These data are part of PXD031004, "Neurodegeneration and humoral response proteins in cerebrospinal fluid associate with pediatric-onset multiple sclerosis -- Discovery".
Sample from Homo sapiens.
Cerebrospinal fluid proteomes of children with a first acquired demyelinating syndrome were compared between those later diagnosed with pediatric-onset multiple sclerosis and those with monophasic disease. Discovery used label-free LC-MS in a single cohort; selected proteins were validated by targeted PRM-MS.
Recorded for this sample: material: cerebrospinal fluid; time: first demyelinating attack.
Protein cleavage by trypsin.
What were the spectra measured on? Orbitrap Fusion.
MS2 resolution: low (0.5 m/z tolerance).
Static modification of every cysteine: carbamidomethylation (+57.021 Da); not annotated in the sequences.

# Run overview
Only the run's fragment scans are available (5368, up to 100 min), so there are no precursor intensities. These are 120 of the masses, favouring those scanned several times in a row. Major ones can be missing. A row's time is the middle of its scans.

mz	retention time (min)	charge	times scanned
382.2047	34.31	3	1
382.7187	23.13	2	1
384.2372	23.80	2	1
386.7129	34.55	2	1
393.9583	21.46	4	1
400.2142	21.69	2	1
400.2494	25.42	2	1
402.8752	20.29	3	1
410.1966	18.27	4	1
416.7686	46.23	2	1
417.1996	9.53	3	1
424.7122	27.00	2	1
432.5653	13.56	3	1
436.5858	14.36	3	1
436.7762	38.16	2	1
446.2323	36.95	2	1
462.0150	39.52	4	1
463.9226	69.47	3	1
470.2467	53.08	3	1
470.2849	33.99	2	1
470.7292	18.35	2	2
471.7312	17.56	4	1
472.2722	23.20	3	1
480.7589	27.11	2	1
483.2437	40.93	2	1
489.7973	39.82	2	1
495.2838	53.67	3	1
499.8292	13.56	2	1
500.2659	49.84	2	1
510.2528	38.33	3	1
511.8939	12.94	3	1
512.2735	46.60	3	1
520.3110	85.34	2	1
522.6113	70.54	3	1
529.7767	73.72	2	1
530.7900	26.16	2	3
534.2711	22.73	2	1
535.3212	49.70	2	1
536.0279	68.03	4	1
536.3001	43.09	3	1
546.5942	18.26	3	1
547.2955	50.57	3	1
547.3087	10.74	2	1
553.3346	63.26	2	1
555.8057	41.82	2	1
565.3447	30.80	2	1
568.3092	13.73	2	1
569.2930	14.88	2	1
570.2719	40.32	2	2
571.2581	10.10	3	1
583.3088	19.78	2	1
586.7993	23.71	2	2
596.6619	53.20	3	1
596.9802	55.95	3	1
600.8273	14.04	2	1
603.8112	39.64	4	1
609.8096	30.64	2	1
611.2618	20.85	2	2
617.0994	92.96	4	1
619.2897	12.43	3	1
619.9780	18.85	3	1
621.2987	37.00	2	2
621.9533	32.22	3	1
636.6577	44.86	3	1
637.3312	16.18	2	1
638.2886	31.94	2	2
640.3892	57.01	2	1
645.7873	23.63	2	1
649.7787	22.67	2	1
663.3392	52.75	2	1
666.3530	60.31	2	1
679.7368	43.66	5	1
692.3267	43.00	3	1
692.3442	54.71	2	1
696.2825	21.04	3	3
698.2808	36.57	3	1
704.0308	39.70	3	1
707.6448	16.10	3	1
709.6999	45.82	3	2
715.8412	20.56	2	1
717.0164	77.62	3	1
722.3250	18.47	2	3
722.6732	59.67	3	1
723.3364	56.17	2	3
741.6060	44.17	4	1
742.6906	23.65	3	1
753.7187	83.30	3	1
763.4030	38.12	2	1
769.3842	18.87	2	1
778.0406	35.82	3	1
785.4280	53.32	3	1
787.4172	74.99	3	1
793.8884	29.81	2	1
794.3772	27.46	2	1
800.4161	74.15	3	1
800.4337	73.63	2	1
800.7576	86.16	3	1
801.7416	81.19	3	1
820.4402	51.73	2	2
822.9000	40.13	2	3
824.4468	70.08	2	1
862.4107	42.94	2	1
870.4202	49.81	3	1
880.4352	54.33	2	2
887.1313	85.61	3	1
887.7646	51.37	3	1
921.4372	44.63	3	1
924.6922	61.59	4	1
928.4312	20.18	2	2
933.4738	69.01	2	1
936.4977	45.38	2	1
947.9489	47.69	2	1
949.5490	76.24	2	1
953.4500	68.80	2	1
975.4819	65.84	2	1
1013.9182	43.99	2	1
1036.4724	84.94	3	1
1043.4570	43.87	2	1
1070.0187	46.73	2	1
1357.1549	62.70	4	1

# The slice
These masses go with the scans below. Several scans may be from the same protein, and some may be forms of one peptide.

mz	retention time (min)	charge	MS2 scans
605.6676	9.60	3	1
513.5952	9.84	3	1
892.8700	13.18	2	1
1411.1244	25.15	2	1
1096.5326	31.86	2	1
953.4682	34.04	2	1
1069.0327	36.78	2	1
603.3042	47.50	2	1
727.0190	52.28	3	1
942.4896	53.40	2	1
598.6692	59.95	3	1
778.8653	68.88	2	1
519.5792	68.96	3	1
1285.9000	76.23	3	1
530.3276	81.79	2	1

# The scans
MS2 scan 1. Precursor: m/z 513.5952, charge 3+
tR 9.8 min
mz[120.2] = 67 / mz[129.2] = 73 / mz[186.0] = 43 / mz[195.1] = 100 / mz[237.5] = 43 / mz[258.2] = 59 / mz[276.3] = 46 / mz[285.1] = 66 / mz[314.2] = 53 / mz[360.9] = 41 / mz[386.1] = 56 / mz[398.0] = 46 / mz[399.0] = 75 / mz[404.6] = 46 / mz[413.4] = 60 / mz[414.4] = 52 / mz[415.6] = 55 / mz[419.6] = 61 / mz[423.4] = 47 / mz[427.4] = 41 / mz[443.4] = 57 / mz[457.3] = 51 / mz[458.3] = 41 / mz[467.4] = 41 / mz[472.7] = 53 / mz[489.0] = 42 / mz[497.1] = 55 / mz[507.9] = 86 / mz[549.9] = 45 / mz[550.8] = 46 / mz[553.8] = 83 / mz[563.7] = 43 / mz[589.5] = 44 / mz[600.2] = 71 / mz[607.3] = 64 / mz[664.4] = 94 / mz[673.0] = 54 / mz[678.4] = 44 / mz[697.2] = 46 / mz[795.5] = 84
Peaks accounted for:
276.3  y2
413.4  y3
607.3  y5
673.0  y11++
195.1  b2
795.5  b7
563.7  b10++
697.2  b12++
129.2  y1-H2O
507.9  prec-H2O+++
120.2  Imm-F
Sequence: GHLRPSFHGHHEK 99%

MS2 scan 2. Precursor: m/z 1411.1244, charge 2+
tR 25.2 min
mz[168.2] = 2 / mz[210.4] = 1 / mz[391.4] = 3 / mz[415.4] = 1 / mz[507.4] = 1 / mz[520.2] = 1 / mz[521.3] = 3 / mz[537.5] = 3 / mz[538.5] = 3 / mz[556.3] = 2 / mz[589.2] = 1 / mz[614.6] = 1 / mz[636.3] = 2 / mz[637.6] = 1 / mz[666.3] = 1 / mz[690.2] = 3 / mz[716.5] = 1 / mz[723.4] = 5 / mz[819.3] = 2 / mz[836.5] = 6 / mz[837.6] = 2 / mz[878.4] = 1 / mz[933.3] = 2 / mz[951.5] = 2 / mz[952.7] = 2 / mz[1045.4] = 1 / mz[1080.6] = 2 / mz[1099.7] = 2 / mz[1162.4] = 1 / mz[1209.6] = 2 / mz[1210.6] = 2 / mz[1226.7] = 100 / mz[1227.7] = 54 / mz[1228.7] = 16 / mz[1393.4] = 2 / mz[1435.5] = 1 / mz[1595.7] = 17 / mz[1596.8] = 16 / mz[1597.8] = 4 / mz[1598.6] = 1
Peaks accounted for:
1226.7  y13
1595.7  b15
1209.6  y13-NH3
1210.6  y13-NH3 M+1
1227.7  y13 M+1
1596.8  b15 M+1
Sequence: MSGECQSAVCISVVSNVTSTSGSSGSSR 60%

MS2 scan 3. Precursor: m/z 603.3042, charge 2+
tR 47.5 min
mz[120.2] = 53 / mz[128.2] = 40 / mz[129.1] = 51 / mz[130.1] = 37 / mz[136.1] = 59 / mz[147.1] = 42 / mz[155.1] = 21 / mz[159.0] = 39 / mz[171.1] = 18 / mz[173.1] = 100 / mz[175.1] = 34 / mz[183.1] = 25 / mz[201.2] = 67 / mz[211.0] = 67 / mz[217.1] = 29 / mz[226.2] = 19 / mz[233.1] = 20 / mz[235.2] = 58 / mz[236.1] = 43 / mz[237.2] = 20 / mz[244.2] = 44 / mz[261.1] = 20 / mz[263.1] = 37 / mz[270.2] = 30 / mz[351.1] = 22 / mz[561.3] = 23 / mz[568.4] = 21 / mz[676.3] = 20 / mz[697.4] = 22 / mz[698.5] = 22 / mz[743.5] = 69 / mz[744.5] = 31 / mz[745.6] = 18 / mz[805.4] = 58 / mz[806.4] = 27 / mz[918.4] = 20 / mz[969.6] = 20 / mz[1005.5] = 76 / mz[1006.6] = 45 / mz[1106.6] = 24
Peaks accounted for:
147.1  y1
744.5  y7
918.4  y9
1005.5  y10
201.2  b2
129.1  y1-H2O
183.1  b2-H2O
270.2  b3-H2O
173.1  a2
745.6  y7 M+1
1006.6  y10 M+1
Sequence: EASSSKTVPDGK 90%

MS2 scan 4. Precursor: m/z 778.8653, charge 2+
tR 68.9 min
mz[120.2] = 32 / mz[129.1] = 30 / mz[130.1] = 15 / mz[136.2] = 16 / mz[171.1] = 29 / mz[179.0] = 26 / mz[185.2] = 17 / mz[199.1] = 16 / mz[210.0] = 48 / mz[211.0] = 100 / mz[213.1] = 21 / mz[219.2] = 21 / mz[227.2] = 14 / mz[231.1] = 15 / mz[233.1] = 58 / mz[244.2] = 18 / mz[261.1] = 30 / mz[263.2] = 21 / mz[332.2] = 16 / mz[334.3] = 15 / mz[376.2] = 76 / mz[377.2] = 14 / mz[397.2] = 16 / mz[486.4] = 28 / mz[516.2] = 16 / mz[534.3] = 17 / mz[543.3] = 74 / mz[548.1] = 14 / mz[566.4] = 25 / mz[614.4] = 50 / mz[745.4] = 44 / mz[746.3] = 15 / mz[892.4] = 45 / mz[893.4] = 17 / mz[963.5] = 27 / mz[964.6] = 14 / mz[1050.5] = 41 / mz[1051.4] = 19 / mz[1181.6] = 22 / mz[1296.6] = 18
Peaks accounted for:
332.2  y3
486.4  y5
543.3  y6
614.4  y7
745.4  y8
892.4  y9
963.5  y10
1050.5  y11
1181.6  y12
1296.6  y13
261.1  b2
376.2  b3
129.1  y1-H2O
244.2  b2-NH3
233.1  a2
566.4  a5
120.2  Imm-F
377.2  b3 M+1
746.3  y8 M+1
893.4  y9 M+1
964.6  y10 M+1
1051.4  y11 M+1
Sequence: LFDMSAFMAGPGNAK 99%

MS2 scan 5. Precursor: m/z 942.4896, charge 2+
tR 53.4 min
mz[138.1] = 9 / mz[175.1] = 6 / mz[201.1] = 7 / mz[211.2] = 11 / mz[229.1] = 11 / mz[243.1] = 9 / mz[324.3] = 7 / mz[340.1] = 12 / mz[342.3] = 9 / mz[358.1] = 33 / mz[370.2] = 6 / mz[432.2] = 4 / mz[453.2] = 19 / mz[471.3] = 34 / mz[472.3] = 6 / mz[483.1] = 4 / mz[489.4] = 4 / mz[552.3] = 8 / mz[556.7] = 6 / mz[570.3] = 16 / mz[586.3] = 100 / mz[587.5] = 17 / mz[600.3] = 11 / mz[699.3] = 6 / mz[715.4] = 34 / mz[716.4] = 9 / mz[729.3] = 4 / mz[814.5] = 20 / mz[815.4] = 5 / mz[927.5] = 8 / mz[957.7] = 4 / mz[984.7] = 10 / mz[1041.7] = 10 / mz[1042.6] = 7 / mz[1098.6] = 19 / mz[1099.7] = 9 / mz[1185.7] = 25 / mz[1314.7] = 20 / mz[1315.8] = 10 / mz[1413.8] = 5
Peaks accounted for:
175.1  y1
600.3  y5
699.3  y6
814.5  y7
927.5  y8
1041.7  y9
243.1  b2
715.4  b6
957.7  b8
1185.7  b10
483.1  y4-H2O
716.4  b6 M+1
Sequence: EICVRGQNLDVVQTPR 99%

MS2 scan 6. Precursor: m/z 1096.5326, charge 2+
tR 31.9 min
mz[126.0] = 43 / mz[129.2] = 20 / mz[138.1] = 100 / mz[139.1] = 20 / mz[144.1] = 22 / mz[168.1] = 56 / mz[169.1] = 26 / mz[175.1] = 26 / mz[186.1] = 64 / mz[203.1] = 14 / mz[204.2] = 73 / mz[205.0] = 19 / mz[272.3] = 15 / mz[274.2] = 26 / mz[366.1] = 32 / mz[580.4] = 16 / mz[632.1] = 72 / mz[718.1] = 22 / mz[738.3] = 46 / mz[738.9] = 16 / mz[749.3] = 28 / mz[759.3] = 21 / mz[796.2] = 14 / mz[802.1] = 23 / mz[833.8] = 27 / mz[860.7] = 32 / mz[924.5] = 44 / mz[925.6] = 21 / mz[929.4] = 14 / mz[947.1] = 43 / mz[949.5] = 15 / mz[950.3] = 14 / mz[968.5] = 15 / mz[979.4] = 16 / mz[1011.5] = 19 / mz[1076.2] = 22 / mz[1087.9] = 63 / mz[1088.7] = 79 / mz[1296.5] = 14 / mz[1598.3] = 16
Peaks accounted for: nothing assigned
Sequence: unidentified

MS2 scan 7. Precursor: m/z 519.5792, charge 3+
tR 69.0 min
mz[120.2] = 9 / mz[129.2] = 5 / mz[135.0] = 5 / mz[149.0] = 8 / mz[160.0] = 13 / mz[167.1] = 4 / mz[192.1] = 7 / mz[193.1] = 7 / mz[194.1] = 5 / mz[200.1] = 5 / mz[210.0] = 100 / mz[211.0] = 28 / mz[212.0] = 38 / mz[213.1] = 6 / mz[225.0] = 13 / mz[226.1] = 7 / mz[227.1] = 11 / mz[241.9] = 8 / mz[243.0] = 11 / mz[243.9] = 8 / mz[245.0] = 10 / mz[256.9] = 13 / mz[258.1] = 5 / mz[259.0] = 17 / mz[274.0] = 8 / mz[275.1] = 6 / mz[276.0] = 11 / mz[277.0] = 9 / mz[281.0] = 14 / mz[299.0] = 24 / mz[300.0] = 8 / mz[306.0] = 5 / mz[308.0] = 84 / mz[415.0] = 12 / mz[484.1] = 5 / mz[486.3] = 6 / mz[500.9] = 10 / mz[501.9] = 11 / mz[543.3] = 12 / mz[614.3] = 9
Same neutral mass as scan 4, in a different charge state and at about the same time. The peaks in common include scan 4's y5, y6 and y7.
Peaks accounted for:
486.3  y5
543.3  y6
614.3  y7
308.0  y7++
200.1  y2-H2O
120.2  Imm-F
Sequence: LFDMSAFMAGPGNAK 60%

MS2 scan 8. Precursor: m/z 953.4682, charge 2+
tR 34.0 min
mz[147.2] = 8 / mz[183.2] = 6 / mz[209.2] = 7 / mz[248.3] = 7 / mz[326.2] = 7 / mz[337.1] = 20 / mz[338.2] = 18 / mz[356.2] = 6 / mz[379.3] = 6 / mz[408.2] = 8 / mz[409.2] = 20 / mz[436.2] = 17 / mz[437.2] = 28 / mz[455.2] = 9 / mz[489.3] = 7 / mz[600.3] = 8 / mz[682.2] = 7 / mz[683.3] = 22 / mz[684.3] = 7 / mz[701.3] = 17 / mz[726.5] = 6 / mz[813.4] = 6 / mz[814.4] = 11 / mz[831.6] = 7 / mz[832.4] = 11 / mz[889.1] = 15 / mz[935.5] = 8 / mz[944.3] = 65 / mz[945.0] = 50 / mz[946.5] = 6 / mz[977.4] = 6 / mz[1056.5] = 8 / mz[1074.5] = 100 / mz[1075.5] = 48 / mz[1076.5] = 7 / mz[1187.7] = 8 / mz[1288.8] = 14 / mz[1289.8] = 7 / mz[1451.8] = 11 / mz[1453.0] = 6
Peaks accounted for:
147.2  y1
248.3  y2
379.3  y3
977.4  y8
489.3  y8++
1074.5  y9
1187.7  y10
1288.8  y11
1451.8  y12
726.5  y12++
889.1  y15++
356.2  b3
455.2  b4
832.4  b7
1056.5  y9-H2O
831.6  y14-H2O++
209.2  b2-H2O
437.2  b4-H2O
600.3  b5-H2O
701.3  b6-H2O
814.4  b7-H2O
944.3  prec-H2O++
1075.5  y9 M+1
1289.8  y11 M+1
1453.0  y12 M+1
Sequence: EPQ(deam)VYTLPPSREEMTK 95%

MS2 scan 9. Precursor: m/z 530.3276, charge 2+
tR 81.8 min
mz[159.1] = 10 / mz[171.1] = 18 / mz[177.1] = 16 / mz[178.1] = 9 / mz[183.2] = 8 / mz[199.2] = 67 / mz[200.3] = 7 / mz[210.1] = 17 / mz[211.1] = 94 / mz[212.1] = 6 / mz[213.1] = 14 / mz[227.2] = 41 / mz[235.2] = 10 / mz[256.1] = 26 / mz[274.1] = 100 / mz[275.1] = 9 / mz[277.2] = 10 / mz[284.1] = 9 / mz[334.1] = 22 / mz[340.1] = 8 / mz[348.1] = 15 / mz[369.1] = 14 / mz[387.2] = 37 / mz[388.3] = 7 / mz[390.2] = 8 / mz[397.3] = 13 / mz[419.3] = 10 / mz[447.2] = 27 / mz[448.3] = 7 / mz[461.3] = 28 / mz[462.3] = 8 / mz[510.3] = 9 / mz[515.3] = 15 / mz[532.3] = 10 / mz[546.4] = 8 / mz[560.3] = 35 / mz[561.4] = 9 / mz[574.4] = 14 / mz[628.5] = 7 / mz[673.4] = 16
Peaks accounted for:
177.1  y2
274.1  y3
387.2  y4
227.2  b2
340.1  b3
574.4  b5
673.4  b6
159.1  y2-H2O
256.1  y3-H2O
199.2  a2
546.4  a5
388.3  y4 M+1
Sequence: LLIYAVLPTG 99%

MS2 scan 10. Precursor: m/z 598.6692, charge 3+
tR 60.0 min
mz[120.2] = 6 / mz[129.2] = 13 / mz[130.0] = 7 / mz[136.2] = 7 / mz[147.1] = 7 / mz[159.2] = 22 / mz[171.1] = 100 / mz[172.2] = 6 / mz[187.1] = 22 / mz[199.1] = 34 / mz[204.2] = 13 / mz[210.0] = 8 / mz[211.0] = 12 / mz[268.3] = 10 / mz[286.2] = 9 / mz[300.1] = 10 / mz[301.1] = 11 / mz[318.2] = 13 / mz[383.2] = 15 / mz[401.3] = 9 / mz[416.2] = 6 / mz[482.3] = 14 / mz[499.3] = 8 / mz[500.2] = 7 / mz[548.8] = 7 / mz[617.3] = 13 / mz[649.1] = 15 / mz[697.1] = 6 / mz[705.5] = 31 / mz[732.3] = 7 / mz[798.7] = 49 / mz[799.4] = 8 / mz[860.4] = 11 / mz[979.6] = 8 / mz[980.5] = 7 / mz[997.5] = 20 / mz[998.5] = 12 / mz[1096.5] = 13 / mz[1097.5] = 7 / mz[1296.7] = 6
Peaks accounted for:
147.1  y1
204.2  y2
318.2  y3
617.3  y5
732.3  y6
860.4  y7
997.5  y8
499.3  y8++
1096.5  y9
548.8  y9++
1296.7  y11
649.1  y11++
705.5  y12++
798.7  y14++
199.1  b2
286.2  b3
129.2  y1-H2O
187.1  y2-NH3
300.1  y3-H2O
301.1  y3-NH3
171.1  a2
159.2  Imm-W
998.5  y8 M+1
1097.5  y9 M+1
Sequence: VVSVLTVVHQDWLNGK 99%

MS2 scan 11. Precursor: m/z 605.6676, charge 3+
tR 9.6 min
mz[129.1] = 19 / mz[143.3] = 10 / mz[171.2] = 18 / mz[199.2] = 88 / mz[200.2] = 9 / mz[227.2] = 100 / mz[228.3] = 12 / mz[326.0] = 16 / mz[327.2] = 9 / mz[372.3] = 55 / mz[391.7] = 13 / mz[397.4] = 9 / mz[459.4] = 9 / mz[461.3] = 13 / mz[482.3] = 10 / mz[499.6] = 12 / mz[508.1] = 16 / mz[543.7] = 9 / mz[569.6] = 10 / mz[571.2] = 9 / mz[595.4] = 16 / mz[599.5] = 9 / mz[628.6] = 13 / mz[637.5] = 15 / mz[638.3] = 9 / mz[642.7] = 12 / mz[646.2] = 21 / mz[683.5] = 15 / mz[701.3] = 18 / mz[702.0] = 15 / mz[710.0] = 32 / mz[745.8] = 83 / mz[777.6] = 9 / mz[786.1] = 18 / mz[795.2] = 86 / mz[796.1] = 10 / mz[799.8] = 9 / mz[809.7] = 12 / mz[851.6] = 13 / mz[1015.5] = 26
Peaks accounted for:
372.3  y3
637.5  y5
1015.5  y9
595.4  y11++
646.2  y12++
710.0  y13++
745.8  y14++
795.2  y15++
851.6  y16++
227.2  b2
397.4  b4
129.1  y1-H2O
786.1  y15-H2O++
199.2  a2
482.3  y4-H2O or b14+++
Sequence: LLVAQTSSPHSGHKPQK 99%

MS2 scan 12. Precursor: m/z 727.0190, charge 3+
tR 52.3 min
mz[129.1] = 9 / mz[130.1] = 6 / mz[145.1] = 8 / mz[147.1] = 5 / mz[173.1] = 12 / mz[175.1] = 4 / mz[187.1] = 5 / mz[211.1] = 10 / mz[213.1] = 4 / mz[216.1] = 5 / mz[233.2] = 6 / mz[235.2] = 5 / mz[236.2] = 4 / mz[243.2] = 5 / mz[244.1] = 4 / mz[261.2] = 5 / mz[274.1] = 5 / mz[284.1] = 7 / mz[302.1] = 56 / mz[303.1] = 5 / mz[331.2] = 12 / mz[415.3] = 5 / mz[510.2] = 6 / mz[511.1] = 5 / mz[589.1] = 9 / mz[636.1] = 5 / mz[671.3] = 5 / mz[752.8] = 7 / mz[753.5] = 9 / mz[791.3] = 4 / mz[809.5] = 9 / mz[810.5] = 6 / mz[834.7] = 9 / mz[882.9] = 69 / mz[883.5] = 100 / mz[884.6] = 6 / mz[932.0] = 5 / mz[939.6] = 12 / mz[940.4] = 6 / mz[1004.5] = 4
Peaks accounted for:
175.1  y1
331.2  y2
636.1  y11++
671.3  y12++
834.7  y14++
882.9  y15++
589.1  y15+++
939.6  y16++
173.1  b2
302.1  b3
415.3  b4
284.1  b3-H2O
145.1  a2
274.1  a3
Sequence: DGEIPYYAEVVATNNPDRR 99%

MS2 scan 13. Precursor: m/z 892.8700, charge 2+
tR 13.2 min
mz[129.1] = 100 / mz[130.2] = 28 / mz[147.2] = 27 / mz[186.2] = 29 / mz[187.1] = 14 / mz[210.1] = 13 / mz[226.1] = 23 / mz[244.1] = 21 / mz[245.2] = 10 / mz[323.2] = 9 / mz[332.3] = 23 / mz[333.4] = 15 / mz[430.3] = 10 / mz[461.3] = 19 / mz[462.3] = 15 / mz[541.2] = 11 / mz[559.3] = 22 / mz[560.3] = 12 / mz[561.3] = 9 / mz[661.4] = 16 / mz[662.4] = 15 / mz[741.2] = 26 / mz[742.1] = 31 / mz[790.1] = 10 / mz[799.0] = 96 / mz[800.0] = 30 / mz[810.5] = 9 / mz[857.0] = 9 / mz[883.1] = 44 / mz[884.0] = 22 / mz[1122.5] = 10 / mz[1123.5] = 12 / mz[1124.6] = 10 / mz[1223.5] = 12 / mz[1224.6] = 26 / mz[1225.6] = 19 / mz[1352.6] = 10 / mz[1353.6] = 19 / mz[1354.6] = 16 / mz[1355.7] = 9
Peaks accounted for:
147.2  y1
1123.5  b9
129.1  y1-H2O
1224.6  a10
1352.6  a11
1124.6  b9 M+1
Sequence: M(ox)GEQEEKM(ox)QEQEEK 90%

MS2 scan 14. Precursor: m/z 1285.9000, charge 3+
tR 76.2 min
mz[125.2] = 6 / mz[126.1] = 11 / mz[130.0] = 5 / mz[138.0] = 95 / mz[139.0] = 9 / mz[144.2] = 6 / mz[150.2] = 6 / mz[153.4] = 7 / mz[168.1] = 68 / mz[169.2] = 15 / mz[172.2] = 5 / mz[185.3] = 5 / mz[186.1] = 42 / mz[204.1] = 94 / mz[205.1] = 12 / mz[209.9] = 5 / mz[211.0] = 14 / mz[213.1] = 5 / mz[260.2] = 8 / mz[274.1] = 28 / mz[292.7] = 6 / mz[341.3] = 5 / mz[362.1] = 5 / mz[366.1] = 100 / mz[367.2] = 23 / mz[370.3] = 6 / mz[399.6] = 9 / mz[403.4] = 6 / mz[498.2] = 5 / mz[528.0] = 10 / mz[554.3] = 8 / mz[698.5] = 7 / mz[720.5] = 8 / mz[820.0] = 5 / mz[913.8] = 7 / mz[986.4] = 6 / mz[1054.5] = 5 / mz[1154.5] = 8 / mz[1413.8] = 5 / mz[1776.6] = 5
Peaks accounted for:
168.1  y2++
204.1  y3++
260.2  y4++
138.0  b2++
403.4  b3
Sequence: NCQDPINADSSSSFPNGHAQIM(ox)TDFEKDVDIACR 45%

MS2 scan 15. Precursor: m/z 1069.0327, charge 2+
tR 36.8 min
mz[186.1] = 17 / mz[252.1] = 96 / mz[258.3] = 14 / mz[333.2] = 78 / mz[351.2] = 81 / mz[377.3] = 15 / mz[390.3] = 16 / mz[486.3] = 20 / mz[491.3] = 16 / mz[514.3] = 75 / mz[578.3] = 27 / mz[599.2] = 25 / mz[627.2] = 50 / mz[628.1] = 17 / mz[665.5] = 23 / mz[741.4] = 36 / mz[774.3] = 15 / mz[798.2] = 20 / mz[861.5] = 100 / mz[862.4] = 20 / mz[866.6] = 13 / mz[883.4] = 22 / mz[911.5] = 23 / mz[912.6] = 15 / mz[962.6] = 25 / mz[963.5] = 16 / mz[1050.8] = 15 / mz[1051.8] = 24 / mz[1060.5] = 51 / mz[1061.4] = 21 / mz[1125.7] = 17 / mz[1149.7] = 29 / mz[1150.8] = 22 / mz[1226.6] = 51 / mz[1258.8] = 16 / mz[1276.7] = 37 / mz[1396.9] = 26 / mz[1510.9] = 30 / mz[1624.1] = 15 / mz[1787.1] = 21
Peaks accounted for:
390.3  y3
491.3  y4
578.3  y5
665.5  y6
861.5  y8
962.6  y9
1125.7  y10
1226.6  y11
1396.9  y13
1510.9  y14
1624.1  y15
1787.1  y16
252.1  b2
351.2  b3
514.3  b4
627.2  b5
741.4  b6
798.2  b7
911.5  b8
1276.7  b11
258.3  y2-H2O
333.2  b3-H2O
1258.8  b11-H2O
486.3  a4
599.2  a5
883.4  a8
1060.5  prec-H2O++
628.1  b5 M+1
862.4  y8 M+1
912.6  b8 M+1
963.5  y9 M+1
Sequence: HNVYINGITYTPVSSTNEK 99%

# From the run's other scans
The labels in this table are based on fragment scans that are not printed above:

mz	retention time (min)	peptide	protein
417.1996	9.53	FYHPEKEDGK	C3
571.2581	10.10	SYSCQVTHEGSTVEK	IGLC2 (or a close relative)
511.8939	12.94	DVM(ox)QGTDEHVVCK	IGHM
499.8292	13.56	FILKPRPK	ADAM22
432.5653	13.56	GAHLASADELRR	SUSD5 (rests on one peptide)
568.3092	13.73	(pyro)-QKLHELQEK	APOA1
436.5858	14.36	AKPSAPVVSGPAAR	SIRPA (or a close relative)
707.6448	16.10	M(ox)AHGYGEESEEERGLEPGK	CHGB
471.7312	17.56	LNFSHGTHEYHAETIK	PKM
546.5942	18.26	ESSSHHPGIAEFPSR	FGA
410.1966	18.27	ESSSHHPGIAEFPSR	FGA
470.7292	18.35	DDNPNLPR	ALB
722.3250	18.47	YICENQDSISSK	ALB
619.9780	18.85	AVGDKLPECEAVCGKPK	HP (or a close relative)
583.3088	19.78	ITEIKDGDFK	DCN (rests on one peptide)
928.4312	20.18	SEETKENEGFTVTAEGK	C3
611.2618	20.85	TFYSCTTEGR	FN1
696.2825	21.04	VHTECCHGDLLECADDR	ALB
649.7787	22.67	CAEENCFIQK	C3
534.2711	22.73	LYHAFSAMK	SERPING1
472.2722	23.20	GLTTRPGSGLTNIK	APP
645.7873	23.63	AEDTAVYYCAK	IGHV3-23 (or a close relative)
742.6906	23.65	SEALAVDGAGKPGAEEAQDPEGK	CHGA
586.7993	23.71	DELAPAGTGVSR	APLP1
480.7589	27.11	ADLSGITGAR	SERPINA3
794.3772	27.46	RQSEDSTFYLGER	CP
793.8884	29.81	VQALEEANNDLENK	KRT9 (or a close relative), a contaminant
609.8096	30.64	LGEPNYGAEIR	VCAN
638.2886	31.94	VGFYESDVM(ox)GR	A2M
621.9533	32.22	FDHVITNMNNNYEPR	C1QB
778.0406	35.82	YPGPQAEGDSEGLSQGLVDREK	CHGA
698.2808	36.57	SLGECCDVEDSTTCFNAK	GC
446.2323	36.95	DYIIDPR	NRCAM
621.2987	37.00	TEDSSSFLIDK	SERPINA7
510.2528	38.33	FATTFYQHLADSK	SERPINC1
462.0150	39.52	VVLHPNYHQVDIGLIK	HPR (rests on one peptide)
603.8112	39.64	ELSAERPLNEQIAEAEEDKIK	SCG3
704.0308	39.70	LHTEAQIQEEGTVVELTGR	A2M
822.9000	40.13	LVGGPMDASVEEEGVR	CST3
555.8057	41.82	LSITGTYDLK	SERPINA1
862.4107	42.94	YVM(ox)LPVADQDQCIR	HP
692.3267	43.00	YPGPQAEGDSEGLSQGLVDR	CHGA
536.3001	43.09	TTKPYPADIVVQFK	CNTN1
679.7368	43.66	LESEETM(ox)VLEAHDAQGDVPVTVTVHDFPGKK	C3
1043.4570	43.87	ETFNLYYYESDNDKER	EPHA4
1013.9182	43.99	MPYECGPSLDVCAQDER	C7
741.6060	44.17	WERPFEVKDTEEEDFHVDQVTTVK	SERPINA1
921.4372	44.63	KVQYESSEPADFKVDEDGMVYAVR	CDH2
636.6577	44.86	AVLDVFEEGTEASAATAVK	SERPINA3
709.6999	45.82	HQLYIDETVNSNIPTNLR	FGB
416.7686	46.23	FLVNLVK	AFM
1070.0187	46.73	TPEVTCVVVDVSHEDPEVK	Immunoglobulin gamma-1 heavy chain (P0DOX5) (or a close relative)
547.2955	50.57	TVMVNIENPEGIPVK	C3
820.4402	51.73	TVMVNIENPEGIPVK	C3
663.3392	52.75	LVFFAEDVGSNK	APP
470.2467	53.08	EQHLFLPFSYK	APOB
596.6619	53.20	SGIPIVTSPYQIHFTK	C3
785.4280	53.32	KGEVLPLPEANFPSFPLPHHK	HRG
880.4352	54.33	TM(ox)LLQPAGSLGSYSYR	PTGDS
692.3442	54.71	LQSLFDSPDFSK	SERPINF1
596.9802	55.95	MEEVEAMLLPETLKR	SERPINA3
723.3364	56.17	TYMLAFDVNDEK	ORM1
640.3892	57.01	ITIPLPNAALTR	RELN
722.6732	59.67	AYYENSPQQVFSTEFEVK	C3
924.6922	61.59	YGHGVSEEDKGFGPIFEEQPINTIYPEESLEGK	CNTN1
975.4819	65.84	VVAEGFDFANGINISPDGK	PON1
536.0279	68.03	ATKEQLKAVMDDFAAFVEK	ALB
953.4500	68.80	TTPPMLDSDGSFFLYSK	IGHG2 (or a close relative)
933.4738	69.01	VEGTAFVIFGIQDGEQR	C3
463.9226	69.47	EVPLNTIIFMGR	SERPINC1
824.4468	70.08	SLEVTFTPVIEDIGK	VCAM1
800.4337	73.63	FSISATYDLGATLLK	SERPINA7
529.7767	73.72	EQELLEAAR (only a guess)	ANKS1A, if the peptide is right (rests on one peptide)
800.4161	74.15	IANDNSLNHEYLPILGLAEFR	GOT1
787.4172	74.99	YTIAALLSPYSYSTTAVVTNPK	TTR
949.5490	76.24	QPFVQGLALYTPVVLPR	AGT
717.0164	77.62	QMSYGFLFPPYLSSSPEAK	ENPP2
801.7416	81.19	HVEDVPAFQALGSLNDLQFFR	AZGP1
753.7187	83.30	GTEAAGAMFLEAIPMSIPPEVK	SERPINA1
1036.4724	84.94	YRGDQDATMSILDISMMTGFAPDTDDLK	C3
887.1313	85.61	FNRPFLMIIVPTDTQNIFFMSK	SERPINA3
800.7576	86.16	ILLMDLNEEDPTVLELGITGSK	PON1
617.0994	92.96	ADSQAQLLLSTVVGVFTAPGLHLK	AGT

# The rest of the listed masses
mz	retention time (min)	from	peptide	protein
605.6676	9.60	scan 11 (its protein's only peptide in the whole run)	LLVAQTSSPHSGHKPQK	CDH4 (rests on one peptide)
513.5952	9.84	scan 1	GHLRPSFHGHHEK	CDH11
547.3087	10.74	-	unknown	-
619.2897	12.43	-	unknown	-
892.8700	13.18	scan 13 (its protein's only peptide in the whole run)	M(ox)GEQEEKM(ox)QEQEEK	GOLGA6L22 (rests on one peptide)
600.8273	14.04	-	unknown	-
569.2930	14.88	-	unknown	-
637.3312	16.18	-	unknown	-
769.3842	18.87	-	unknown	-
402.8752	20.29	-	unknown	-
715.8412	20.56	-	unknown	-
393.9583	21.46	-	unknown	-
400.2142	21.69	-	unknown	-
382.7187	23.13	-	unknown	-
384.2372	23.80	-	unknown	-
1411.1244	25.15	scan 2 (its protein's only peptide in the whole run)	MSGECQSAVCISVVSNVTSTSGSSGSSR (uncertain)	KRT76 (or a close relative), a contaminant, if the peptide is right (rests on one peptide)
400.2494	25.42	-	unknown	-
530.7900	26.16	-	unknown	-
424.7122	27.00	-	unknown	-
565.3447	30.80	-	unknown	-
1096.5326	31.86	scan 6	unknown	-
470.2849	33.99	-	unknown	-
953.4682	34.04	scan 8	EPQ(deam)VYTLPPSREEMTK	IGHG2 (or a close relative)
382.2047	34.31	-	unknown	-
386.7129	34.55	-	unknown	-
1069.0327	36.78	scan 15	HNVYINGITYTPVSSTNEK	A2M
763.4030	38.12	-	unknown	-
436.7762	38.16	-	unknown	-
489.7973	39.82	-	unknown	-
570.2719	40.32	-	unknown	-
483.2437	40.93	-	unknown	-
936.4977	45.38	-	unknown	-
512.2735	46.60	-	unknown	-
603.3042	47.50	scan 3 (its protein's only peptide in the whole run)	EASSSKTVPDGK	SFSWAP (rests on one peptide)
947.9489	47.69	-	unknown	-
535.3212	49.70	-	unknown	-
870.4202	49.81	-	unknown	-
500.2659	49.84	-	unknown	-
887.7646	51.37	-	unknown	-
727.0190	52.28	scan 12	DGEIPYYAEVVATNNPDRR	SIGLEC14 (or a close relative)
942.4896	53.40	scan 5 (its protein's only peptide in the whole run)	EICVRGQNLDVVQTPR	PLXNB1 (rests on one peptide)
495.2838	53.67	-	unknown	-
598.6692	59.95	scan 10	VVSVLTVVHQDWLNGK	IGHG2
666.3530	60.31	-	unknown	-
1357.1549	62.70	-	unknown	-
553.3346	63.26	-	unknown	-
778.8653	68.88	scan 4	LFDMSAFMAGPGNAK	DAG1
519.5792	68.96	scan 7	LFDMSAFMAGPGNAK (uncertain)	DAG1, if the peptide is right
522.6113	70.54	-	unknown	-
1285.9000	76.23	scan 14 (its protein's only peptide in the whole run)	NCQDPINADSSSSFPNGHAQIM(ox)TDFEKDVDIACR (only a guess)	ADGRB3, if the peptide is right (rests on one peptide)
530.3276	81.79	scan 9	LLIYAVLPTG	A2M
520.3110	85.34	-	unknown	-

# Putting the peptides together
- Scans 8 and 10: 2 peptides of Immunoglobulin heavy constant gamma 2 (IGHG2, P01859). These scans cover residues 181-196 and 224-239 of its 395 residues. 1 of the peptides could also come from a close relative.
- Scans 9 and 15: 2 peptides of Alpha-2-macroglobulin (A2M, P01023). These scans cover residues 540-549 and 646-664 of its 1474 residues.